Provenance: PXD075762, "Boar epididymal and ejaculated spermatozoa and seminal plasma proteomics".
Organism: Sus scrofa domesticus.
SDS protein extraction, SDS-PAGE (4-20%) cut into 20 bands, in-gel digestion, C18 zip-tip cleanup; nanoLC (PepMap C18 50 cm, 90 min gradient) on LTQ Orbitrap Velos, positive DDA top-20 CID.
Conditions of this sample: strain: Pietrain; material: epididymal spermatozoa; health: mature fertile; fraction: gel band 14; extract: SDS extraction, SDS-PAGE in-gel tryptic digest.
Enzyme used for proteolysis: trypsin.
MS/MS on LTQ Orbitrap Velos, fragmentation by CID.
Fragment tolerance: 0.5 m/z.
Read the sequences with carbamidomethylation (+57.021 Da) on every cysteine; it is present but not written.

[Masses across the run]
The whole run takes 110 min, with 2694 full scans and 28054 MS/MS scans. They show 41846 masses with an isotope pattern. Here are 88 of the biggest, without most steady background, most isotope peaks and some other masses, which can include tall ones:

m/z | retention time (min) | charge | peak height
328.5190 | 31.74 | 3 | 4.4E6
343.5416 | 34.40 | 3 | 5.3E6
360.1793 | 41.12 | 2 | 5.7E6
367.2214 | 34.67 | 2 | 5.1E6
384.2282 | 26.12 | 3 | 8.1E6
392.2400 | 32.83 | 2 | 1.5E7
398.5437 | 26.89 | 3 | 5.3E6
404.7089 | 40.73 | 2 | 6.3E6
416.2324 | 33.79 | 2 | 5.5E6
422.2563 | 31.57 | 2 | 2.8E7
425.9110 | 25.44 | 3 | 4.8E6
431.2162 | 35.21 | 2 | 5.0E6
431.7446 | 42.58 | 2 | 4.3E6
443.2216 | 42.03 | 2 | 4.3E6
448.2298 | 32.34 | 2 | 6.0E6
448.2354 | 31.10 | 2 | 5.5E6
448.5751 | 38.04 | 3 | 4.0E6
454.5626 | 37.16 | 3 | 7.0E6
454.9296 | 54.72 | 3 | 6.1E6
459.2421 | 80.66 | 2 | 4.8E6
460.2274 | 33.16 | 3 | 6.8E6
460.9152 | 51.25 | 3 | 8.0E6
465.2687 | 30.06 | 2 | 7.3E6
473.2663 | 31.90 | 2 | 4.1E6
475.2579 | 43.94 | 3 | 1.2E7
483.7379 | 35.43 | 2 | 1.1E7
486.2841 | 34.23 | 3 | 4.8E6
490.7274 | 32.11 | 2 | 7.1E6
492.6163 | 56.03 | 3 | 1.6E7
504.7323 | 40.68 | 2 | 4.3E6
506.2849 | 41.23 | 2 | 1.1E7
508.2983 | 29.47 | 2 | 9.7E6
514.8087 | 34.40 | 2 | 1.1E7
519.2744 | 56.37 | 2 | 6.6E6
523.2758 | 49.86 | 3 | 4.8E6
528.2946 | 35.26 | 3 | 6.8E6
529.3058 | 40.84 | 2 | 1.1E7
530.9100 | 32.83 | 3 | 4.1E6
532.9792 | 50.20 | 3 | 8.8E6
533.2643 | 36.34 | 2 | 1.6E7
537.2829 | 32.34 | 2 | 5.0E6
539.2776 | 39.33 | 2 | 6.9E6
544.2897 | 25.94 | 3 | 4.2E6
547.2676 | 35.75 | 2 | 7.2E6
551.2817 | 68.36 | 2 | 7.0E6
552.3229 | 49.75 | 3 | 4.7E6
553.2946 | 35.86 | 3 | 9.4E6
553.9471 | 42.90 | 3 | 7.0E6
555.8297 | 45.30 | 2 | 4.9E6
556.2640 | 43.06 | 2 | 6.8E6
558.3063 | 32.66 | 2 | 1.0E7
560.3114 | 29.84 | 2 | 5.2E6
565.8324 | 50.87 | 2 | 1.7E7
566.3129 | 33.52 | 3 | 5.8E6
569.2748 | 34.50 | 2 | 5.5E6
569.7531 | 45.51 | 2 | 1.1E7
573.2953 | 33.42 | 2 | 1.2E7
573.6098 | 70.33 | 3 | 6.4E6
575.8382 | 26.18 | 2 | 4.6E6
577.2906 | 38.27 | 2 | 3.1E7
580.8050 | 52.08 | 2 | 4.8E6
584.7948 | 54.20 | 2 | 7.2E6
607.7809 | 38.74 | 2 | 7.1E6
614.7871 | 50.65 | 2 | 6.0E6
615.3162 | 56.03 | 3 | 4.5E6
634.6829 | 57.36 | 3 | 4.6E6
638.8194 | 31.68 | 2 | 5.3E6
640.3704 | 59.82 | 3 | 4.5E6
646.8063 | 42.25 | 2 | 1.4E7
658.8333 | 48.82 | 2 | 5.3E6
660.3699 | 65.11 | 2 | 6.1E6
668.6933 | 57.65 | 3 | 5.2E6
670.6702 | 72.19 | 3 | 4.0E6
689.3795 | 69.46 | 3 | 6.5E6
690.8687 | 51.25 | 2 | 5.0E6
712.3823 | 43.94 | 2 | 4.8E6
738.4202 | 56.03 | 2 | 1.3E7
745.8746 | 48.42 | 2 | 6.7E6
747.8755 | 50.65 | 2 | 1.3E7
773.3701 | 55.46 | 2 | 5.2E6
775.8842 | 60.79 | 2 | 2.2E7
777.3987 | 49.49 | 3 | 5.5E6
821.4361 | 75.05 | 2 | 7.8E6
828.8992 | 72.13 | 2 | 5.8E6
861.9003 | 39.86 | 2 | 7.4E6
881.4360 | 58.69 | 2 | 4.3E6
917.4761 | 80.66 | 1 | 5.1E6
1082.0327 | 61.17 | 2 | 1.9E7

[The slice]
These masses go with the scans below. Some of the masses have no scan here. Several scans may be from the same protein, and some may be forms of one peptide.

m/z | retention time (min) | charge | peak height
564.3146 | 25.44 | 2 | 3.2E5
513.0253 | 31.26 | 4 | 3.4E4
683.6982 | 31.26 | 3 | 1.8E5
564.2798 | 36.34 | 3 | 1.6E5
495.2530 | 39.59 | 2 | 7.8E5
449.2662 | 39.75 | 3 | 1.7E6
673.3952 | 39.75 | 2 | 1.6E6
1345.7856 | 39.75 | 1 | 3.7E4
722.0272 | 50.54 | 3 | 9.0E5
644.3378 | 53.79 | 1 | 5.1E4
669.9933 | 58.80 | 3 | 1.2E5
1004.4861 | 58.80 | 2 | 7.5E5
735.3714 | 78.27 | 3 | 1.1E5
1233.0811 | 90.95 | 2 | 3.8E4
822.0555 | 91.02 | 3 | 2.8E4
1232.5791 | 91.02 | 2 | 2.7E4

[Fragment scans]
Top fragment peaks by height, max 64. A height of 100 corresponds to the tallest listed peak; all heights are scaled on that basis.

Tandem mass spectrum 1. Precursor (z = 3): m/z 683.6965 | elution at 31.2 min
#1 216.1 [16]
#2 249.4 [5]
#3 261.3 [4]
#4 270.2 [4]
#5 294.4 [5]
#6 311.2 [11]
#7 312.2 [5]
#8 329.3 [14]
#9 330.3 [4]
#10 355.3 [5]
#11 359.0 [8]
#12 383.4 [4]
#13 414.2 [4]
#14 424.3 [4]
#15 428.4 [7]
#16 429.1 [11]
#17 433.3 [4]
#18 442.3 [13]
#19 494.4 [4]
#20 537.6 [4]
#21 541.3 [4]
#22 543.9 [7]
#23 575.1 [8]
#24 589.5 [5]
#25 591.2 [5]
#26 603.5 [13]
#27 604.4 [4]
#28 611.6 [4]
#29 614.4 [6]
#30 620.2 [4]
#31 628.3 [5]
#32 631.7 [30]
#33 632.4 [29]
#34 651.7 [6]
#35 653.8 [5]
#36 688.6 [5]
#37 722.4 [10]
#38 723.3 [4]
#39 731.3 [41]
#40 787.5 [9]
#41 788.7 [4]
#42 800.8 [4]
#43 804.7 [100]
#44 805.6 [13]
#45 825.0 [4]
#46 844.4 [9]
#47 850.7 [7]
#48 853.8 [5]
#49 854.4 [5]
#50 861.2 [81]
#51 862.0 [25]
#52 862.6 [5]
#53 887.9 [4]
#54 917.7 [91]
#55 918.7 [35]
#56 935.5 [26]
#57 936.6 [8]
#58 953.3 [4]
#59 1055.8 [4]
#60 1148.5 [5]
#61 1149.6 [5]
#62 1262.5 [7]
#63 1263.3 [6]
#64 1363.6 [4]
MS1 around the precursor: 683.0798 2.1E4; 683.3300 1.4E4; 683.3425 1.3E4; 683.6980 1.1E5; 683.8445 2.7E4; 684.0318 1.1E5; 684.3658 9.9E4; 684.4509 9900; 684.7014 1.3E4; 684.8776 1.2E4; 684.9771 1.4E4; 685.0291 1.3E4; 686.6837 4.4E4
Possible peptides:
- SKIIFVVGGPGSGKGTQCEK	almost certain, 99%
Peak labels:
722.4 y(6)
1148.5 y(11)
603.5 y(12)^2
1262.5 y(13)
631.7 y(13)^2
731.3 y(15)^2
804.7 y(16)^2
861.2 y(17)^2
917.7 y(18)^2
216.1 b(2)
329.3 b(3)
442.3 b(4)
589.5 b(5)
787.5 b(7)
844.4 b(8)
311.2 b(3)-18
424.3 b(4)-18
723.3 y(6) isotope
1149.6 y(11) isotope

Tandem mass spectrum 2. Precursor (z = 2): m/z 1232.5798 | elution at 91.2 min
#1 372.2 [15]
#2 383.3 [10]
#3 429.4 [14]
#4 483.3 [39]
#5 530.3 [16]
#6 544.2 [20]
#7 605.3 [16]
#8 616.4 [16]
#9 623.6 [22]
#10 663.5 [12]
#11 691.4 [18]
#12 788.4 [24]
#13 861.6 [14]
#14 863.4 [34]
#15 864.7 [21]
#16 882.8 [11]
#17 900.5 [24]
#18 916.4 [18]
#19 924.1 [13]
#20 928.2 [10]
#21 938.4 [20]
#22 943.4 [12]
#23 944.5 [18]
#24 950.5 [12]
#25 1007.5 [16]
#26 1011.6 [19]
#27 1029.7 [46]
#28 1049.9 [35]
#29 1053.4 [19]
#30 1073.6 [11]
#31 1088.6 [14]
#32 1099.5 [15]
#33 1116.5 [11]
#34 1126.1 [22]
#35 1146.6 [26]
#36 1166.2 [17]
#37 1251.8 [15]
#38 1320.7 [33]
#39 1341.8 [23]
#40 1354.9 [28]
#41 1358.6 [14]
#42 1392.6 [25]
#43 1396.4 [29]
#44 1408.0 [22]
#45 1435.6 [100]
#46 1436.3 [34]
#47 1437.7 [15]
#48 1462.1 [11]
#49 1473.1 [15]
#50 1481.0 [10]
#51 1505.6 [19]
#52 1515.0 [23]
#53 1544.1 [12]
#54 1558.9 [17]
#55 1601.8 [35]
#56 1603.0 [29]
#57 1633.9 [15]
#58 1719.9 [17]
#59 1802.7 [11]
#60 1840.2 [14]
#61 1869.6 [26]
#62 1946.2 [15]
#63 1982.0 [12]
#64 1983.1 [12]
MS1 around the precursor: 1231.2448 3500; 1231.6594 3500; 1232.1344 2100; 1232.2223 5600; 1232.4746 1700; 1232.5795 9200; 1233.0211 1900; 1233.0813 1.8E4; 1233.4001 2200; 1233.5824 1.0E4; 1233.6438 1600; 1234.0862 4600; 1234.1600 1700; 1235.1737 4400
Possible peptides:
- LKTIWEEEPIDCSPPWYFGP	highly likely, 90%
Peak labels:
483.3 y(4)
863.4 y(7)
950.5 y(8)
1435.6 y(12)
900.5 b(7)
1029.7 b(8)
1354.9 b(11)
1515.0 b(12)
1601.8 b(13)
1982.0 b(16)
1146.6 b(18)^2
1011.6 b(8)-18
1603.0 b(13) isotope
1983.1 b(16) isotope

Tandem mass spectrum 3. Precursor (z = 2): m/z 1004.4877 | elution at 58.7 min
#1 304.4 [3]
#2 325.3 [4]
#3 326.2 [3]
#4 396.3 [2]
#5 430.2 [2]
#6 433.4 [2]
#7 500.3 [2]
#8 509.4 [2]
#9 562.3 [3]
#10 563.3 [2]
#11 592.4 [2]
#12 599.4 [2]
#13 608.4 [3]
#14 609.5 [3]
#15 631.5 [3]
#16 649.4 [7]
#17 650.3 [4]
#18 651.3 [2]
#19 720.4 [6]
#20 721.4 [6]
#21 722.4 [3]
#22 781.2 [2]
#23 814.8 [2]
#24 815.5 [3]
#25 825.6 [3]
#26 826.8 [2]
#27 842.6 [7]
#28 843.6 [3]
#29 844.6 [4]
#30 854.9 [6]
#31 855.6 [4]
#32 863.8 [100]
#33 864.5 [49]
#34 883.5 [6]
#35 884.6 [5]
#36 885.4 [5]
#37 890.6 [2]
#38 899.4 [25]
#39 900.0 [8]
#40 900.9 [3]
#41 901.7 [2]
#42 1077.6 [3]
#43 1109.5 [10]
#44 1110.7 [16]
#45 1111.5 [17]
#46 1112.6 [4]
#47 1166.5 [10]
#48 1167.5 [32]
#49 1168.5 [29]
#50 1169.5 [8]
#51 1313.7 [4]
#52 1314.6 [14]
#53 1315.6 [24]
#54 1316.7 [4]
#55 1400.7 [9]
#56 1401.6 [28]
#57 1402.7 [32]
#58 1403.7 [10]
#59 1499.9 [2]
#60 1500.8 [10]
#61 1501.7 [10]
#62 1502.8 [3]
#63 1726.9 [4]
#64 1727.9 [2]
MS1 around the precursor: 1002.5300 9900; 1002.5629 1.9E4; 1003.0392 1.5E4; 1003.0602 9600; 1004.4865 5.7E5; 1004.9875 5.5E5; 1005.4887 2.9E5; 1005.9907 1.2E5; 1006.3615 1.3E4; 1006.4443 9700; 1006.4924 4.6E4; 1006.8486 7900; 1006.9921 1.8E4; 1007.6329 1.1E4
Possible peptides:
- VLAPQVSFGPEYASEEER	highly likely, 90%
Peak labels:
304.4 y(2)
433.4 y(3)
562.3 y(4)
649.4 y(5)
720.4 y(6)
883.5 y(7)
1109.5 y(9)
1166.5 y(10)
1313.7 y(11)
1400.7 y(12)
1499.9 y(13)
509.4 b(5)
608.4 b(6)
842.6 b(8)
631.5 y(5)-18
825.6 b(8)-17
843.6 b(8) isotope

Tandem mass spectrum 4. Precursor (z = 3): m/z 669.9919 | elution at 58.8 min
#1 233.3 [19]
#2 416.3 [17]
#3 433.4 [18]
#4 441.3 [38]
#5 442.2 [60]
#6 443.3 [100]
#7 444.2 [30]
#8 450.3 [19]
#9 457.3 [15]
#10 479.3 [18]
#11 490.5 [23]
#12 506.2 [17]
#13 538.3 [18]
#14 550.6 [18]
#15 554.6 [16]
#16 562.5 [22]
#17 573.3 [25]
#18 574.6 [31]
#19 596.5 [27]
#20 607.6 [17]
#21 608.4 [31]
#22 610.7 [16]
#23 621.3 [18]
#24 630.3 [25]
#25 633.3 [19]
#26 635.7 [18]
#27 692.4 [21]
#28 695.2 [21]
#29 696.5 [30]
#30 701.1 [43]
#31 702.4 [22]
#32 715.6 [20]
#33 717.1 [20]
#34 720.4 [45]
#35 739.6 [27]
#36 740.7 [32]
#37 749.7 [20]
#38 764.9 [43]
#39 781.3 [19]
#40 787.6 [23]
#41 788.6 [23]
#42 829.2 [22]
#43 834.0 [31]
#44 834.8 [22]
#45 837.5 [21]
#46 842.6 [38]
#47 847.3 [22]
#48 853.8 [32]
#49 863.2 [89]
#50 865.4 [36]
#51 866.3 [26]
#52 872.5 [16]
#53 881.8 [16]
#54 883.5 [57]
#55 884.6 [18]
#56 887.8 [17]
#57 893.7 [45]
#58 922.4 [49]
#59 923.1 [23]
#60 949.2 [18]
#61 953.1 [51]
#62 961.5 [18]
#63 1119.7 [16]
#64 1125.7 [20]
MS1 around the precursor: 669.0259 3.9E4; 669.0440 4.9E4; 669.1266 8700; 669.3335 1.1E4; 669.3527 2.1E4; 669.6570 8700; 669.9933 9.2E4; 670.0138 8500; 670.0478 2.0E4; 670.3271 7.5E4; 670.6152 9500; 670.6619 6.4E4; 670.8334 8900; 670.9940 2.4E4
The same neutral mass as scan 3, at another charge and at about the same time. The peaks in common include that scan's b(6), b(8), y(3), y(4), y(6) and y(7).
Possible peptides:
- VLAPQVSFGPEYASEEER	highly likely, 90%
Peak labels:
433.4 y(3)
562.5 y(4)
720.4 y(6)
883.5 y(7)
442.2 y(7)^2
701.1 y(12)^2
863.2 y(15)^2
608.4 b(6)
842.6 b(8)
450.3 b(9)^2
1125.7 b(11)
788.6 b(15)^2
416.3 y(3)-17
702.4 y(6)-18
441.3 b(9)-18^2
884.6 y(7) isotope

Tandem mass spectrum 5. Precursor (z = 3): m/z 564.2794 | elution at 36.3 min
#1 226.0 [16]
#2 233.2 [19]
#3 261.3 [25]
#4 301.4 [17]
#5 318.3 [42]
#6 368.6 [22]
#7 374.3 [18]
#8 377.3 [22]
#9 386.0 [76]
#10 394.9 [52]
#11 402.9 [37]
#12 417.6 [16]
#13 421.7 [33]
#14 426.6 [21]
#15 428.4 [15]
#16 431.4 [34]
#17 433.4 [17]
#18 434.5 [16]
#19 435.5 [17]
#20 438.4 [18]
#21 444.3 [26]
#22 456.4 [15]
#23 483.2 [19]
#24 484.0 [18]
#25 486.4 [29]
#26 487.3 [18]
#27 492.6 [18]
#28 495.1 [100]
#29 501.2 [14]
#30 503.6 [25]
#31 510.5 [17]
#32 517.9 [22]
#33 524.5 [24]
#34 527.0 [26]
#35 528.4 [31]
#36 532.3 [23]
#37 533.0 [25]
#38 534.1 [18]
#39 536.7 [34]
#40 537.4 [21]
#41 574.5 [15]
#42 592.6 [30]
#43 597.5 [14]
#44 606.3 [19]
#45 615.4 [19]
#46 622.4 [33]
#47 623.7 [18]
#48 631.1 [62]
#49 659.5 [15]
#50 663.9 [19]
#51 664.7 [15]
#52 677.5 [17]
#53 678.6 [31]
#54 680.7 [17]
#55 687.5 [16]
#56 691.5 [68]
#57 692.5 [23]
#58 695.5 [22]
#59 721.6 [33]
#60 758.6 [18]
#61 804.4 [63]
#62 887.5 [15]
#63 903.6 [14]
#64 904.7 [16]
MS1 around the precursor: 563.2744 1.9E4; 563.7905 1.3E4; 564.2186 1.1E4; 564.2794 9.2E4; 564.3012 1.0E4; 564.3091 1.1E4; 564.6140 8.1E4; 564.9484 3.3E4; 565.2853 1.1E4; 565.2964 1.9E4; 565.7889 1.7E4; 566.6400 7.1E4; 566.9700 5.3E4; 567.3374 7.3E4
Possible peptides:
- MELRCGGVGSQAGGRR	highly likely, 95%
Peak labels:
394.9 y(8)^2
887.5 y(9)
444.3 y(9)^2
501.2 y(11)^2
659.5 y(13)^2
804.4 b(7)
402.9 b(7)^2
524.5 b(10)^2
623.7 b(12)^2
680.7 b(14)^2
374.3 b(6)^2 or b(3)

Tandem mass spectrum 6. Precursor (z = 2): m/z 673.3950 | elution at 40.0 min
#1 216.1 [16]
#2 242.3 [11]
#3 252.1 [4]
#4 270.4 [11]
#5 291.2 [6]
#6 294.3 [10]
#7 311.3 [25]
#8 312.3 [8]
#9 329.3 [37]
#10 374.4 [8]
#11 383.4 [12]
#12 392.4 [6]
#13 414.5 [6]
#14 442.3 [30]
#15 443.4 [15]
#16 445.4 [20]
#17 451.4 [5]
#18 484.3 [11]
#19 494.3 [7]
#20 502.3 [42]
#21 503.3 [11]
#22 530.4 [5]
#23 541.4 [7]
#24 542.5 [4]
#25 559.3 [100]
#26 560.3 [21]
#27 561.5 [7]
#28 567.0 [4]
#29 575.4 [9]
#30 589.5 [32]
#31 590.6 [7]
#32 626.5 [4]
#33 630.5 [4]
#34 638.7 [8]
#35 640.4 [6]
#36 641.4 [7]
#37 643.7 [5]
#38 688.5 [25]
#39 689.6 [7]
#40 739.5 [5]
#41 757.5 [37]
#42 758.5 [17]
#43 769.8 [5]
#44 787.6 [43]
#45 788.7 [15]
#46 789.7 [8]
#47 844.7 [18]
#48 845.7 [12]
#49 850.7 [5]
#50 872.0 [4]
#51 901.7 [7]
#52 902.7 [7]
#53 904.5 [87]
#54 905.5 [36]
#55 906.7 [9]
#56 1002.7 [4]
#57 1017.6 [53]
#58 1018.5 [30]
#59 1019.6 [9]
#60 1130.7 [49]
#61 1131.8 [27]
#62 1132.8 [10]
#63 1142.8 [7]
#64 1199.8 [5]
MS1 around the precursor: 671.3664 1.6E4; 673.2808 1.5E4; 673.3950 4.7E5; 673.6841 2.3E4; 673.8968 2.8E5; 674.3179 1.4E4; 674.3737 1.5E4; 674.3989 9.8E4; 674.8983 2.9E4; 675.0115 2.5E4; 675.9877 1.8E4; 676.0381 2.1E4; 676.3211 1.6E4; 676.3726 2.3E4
Against scan 1, the neutral mass is about 703.29 Da lighter. The peaks in common include that scan's b(2), b(3), b(4), b(5), b(7) and b(8). Moved by the same mass: that scan's y(11) to 445.4 (y(5) here), y(13) to 559.3 (y(7) here).
Possible peptides:
- SKIIFVVGGPGSGK	almost certain, 99%
Peak labels:
291.2 y(3)
445.4 y(5)
502.3 y(6)
559.3 y(7)
757.5 y(9)
904.5 y(10)
1017.6 y(11)
1130.7 y(12)
216.1 b(2)
329.3 b(3)
442.3 b(4)
589.5 b(5)
688.5 b(6)
787.6 b(7)
844.7 b(8)
901.7 b(9)
451.4 b(9)^2
1142.8 b(12)
1199.8 b(13)
484.3 y(6)-18
541.4 y(7)-18
640.4 y(8)-18
641.4 y(8)-17
739.5 y(9)-18
311.3 b(3)-18
414.5 a(4)
503.3 y(6) isotope
560.3 y(7) isotope
590.6 b(5) isotope
689.6 b(6) isotope
758.5 y(9) isotope
788.7 b(7) isotope
845.7 b(8) isotope
905.5 y(10) isotope
1018.5 y(11) isotope
1131.8 y(12) isotope

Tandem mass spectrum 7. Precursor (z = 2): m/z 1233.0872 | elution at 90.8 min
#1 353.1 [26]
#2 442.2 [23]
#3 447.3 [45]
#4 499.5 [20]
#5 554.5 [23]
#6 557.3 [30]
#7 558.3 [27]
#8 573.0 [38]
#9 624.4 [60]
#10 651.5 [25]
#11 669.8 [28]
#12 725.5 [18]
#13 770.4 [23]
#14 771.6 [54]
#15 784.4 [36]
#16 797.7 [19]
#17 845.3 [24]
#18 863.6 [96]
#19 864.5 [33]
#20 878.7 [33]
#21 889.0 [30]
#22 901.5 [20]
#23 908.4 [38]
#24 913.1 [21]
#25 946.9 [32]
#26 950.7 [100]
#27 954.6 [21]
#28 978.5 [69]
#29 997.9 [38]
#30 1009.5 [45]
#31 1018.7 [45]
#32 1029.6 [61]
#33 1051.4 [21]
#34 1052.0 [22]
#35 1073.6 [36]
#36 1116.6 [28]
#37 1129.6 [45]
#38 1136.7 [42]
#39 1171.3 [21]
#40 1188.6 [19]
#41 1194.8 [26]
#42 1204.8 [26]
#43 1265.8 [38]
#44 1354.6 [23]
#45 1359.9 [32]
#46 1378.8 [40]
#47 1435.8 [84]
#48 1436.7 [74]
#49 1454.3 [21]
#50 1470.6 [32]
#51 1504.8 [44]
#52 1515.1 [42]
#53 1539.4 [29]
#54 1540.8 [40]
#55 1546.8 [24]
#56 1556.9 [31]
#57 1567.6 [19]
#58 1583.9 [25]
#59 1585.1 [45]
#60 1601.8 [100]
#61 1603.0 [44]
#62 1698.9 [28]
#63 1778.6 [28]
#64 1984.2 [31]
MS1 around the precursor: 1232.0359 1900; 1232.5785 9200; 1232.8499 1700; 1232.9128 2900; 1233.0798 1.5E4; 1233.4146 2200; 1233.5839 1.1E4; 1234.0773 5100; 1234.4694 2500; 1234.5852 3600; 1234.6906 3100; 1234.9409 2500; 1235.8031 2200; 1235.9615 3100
Possible peptides:
- LKTIWEEEPIDCSPPWYFGP selected as M+1	highly likely, 90%
Peak labels:
863.6 y(7)
950.7 y(8)
1435.8 y(12)
771.6 b(6)
1029.6 b(8)
1354.6 b(11)
1515.1 b(12)
1601.8 b(13)
1698.9 b(14)
651.5 y(5)-18
1546.8 y(13)-18
1583.9 b(13)-18
864.5 y(7) isotope
1436.7 y(12) isotope
1603.0 b(13) isotope

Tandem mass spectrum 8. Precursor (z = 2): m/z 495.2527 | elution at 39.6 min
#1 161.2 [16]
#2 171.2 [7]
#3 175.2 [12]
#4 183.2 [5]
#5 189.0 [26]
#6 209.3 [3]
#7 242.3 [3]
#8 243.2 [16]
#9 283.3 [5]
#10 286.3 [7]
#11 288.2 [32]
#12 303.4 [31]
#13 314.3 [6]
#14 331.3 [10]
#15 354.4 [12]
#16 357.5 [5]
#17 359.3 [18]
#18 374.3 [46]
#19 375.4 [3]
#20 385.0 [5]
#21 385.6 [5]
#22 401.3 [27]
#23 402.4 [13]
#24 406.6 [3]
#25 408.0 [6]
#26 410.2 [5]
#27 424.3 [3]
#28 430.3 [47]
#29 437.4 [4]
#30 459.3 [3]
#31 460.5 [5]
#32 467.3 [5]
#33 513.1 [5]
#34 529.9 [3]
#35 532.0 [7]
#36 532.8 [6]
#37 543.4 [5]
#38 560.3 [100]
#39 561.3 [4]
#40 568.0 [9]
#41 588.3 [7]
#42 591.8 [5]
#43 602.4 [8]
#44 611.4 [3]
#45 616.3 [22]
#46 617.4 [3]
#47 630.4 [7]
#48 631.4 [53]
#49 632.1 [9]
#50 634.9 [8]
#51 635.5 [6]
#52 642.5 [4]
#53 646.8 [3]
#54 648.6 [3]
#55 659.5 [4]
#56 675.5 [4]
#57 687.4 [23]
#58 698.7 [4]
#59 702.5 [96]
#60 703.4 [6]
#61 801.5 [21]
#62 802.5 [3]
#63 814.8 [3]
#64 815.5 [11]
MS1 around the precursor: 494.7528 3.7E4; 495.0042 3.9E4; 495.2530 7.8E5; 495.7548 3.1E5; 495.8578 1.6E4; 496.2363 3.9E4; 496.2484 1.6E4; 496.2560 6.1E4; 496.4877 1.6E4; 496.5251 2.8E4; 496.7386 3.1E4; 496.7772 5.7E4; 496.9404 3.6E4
Possible peptides:
- GMVAAWAQR	almost certain, 99%
Peak labels:
175.2 y(1)
303.4 y(2)
374.3 y(3)
560.3 y(4)
631.4 y(5)
702.5 y(6)
801.5 y(7)
401.3 y(7)^2
189.0 b(2)
288.2 b(3)
359.3 b(4)
430.3 b(5)
616.3 b(6)
687.4 b(7)
815.5 b(8)
543.4 y(4)-17
171.2 b(2)-18
161.2 a(2)
331.3 a(4)
375.4 y(3) isotope
561.3 y(4) isotope
617.4 b(6) isotope
703.4 y(6) isotope
802.5 y(7) isotope

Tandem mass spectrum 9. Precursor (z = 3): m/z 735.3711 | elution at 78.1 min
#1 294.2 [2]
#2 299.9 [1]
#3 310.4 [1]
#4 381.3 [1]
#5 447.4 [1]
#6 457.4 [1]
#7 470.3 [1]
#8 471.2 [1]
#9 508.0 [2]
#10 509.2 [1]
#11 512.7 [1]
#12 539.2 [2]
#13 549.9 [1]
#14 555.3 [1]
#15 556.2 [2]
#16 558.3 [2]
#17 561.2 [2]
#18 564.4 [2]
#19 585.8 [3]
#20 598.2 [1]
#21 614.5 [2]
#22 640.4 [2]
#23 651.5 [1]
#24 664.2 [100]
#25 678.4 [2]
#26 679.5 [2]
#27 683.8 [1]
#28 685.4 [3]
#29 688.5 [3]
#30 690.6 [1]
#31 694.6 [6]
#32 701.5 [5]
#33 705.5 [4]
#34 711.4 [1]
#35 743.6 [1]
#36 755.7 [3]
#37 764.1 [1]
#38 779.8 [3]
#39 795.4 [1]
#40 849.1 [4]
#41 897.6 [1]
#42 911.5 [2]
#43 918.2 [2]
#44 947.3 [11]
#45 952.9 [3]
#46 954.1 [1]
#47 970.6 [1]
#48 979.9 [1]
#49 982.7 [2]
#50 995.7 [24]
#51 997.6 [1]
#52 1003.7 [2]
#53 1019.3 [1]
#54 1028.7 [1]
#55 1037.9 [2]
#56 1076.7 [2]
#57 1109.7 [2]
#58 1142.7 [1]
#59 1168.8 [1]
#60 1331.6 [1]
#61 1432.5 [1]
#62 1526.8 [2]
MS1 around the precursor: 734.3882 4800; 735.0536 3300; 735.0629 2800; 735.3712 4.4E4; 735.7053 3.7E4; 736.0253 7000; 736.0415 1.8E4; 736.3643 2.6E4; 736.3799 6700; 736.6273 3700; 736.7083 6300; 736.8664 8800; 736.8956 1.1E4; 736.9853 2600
Possible peptides:
- FYGAPKYGGWILDNFPTTR selected as M+1	less likely, 30%
- SVLFYTACLDPNFPATLFK	less likely, 5%
Peak labels under the best match:
947.3 y(17)^2
664.2 b(6)
1109.7 b(10)-18

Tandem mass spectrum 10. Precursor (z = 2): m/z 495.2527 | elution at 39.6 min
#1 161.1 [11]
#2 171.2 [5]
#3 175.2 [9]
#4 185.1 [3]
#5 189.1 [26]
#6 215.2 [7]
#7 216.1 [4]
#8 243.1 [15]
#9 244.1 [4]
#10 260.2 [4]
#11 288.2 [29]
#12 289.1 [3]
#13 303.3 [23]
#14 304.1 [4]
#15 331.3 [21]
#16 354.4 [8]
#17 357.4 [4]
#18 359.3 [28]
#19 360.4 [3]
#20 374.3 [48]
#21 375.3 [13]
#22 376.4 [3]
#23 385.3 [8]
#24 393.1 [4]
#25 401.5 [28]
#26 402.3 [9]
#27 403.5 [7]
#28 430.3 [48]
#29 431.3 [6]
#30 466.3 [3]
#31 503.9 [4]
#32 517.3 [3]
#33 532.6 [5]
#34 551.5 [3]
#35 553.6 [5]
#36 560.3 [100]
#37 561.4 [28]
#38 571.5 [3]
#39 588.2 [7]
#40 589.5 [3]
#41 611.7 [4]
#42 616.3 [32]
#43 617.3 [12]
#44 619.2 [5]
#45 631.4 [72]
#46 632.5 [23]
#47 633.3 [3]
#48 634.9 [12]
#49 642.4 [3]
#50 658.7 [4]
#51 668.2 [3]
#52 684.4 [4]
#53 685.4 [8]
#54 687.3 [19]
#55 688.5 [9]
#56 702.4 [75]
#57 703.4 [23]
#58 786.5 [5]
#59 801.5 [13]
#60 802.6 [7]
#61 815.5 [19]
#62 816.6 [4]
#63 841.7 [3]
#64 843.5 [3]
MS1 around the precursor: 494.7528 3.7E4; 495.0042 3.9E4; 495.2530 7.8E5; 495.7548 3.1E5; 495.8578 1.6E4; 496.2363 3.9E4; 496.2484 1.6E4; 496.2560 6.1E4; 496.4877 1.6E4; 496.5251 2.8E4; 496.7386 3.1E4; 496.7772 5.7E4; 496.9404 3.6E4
Same precursor as scan 8 and at about the same time. The peaks in common include scan 8's y(1), y(2), y(3), y(4), y(5), y(6), y(7) and y(7)^2.
Possible peptides:
- GMVAAWAQR	almost certain, 99%
Peak labels:
175.2 y(1)
303.3 y(2)
374.3 y(3)
560.3 y(4)
631.4 y(5)
702.4 y(6)
801.5 y(7)
401.5 y(7)^2
189.1 b(2)
288.2 b(3)
359.3 b(4)
430.3 b(5)
616.3 b(6)
687.3 b(7)
815.5 b(8)
684.4 y(6)-18
685.4 y(6)-17
171.2 b(2)-18
161.1 a(2)
260.2 a(3)
331.3 a(4)
360.4 b(4) isotope
375.3 y(3) isotope
431.3 b(5) isotope
561.4 y(4) isotope
617.3 b(6) isotope
632.5 y(5) isotope
688.5 b(7) isotope
703.4 y(6) isotope
802.6 y(7) isotope
816.6 b(8) isotope

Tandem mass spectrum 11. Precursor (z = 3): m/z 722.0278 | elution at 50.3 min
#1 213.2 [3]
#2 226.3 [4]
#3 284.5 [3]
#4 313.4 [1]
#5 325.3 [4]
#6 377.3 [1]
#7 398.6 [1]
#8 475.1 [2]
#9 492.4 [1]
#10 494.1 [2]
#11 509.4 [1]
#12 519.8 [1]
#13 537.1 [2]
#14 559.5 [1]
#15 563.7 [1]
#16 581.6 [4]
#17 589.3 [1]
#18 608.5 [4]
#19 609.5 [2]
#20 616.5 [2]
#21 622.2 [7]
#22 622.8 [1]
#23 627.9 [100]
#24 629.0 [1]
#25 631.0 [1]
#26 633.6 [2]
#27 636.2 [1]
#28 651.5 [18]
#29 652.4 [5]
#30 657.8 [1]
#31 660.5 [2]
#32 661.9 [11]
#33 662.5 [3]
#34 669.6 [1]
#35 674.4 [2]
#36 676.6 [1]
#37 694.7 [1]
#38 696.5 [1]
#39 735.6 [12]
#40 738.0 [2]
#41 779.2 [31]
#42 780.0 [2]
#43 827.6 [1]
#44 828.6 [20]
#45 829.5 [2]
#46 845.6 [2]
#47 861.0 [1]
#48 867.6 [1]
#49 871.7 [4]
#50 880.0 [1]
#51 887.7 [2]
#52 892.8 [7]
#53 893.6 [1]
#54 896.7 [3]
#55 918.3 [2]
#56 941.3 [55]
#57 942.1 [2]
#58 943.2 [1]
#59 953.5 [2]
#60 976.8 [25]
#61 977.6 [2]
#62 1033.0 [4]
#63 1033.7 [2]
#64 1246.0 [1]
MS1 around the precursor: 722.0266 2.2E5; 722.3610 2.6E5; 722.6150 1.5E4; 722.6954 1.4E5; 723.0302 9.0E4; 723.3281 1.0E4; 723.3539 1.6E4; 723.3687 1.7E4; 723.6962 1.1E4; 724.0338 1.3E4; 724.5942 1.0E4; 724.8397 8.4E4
Compared with scan 4, the neutral mass is about 156.11 Da heavier. Recurring here: scan 4's b(6). Moved by the same mass, divided by the ion's charge: scan 4's y(12)^2 to 779.2 (y(13)^2 here), y(15)^2 to 941.3 (y(16)^2 here).
Possible peptides:
- VLAPQVSFGPEYASEEERR	almost certain, 99%
Peak labels:
661.9 y(11)^2
735.6 y(12)^2
779.2 y(13)^2
828.6 y(14)^2
892.8 y(15)^2
941.3 y(16)^2
627.9 y(16)^3
976.8 y(17)^2
651.5 y(17)^3
1033.0 y(18)^2
213.2 b(2)
284.5 b(3)
608.5 b(6)
609.5 b(6) isotope

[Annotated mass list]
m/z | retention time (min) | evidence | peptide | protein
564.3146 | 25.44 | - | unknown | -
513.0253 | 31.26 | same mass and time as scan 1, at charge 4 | SKIIFVVGGPGSGKGTQCEK | AK1
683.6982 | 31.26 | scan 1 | SKIIFVVGGPGSGKGTQCEK | AK1
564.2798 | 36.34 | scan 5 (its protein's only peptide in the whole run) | MELRCGGVGSQAGGRR | Mitoferrin-1 (A0A480TZL3) (rests on one peptide)
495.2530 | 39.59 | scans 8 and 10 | GMVAAWAQR | Ribosyldihydronicotinamide dehydrogenase [quinone] (A0A480SMN7)
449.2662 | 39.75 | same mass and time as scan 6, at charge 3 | SKIIFVVGGPGSGK | AK1
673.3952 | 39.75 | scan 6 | SKIIFVVGGPGSGK | AK1
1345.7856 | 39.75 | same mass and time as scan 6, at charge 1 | SKIIFVVGGPGSGK | AK1
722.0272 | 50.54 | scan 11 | VLAPQVSFGPEYASEEERR | Ribosyldihydronicotinamide dehydrogenase [quinone] (A0A480SMN7)
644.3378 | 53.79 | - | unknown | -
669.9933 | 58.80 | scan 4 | VLAPQVSFGPEYASEEER | Ribosyldihydronicotinamide dehydrogenase [quinone] (A0A480SMN7)
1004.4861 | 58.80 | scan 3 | VLAPQVSFGPEYASEEER | Ribosyldihydronicotinamide dehydrogenase [quinone] (A0A480SMN7)
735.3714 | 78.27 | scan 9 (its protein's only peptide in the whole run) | FYGAPKYGGWILDNFPTTR selected as M+1 (only a guess) | Adenylate kinase 9 (A0A8D1LHV1), if the peptide is right (rests on one peptide)
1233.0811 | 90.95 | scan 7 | LKTIWEEEPIDCSPPWYFGP selected as M+1 | Ribosyldihydronicotinamide dehydrogenase [quinone] (A0A480SMN7)
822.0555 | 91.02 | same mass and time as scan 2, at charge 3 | LKTIWEEEPIDCSPPWYFGP | Ribosyldihydronicotinamide dehydrogenase [quinone] (A0A480SMN7)
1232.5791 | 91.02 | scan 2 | LKTIWEEEPIDCSPPWYFGP | Ribosyldihydronicotinamide dehydrogenase [quinone] (A0A480SMN7)

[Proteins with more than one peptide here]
- Scans 1 and 6: 2 peptides of Adenylate kinase isoenzyme 1 (AK1, P00571). These scans cover residues 8-27 of its 194 residues.
- Scans 2, 3, 4, 7, 8, 10 and 11: 4 peptides of Ribosyldihydronicotinamide dehydrogenase [quinone] (A0A480SMN7). These scans cover residues 184-231 of its 231 residues.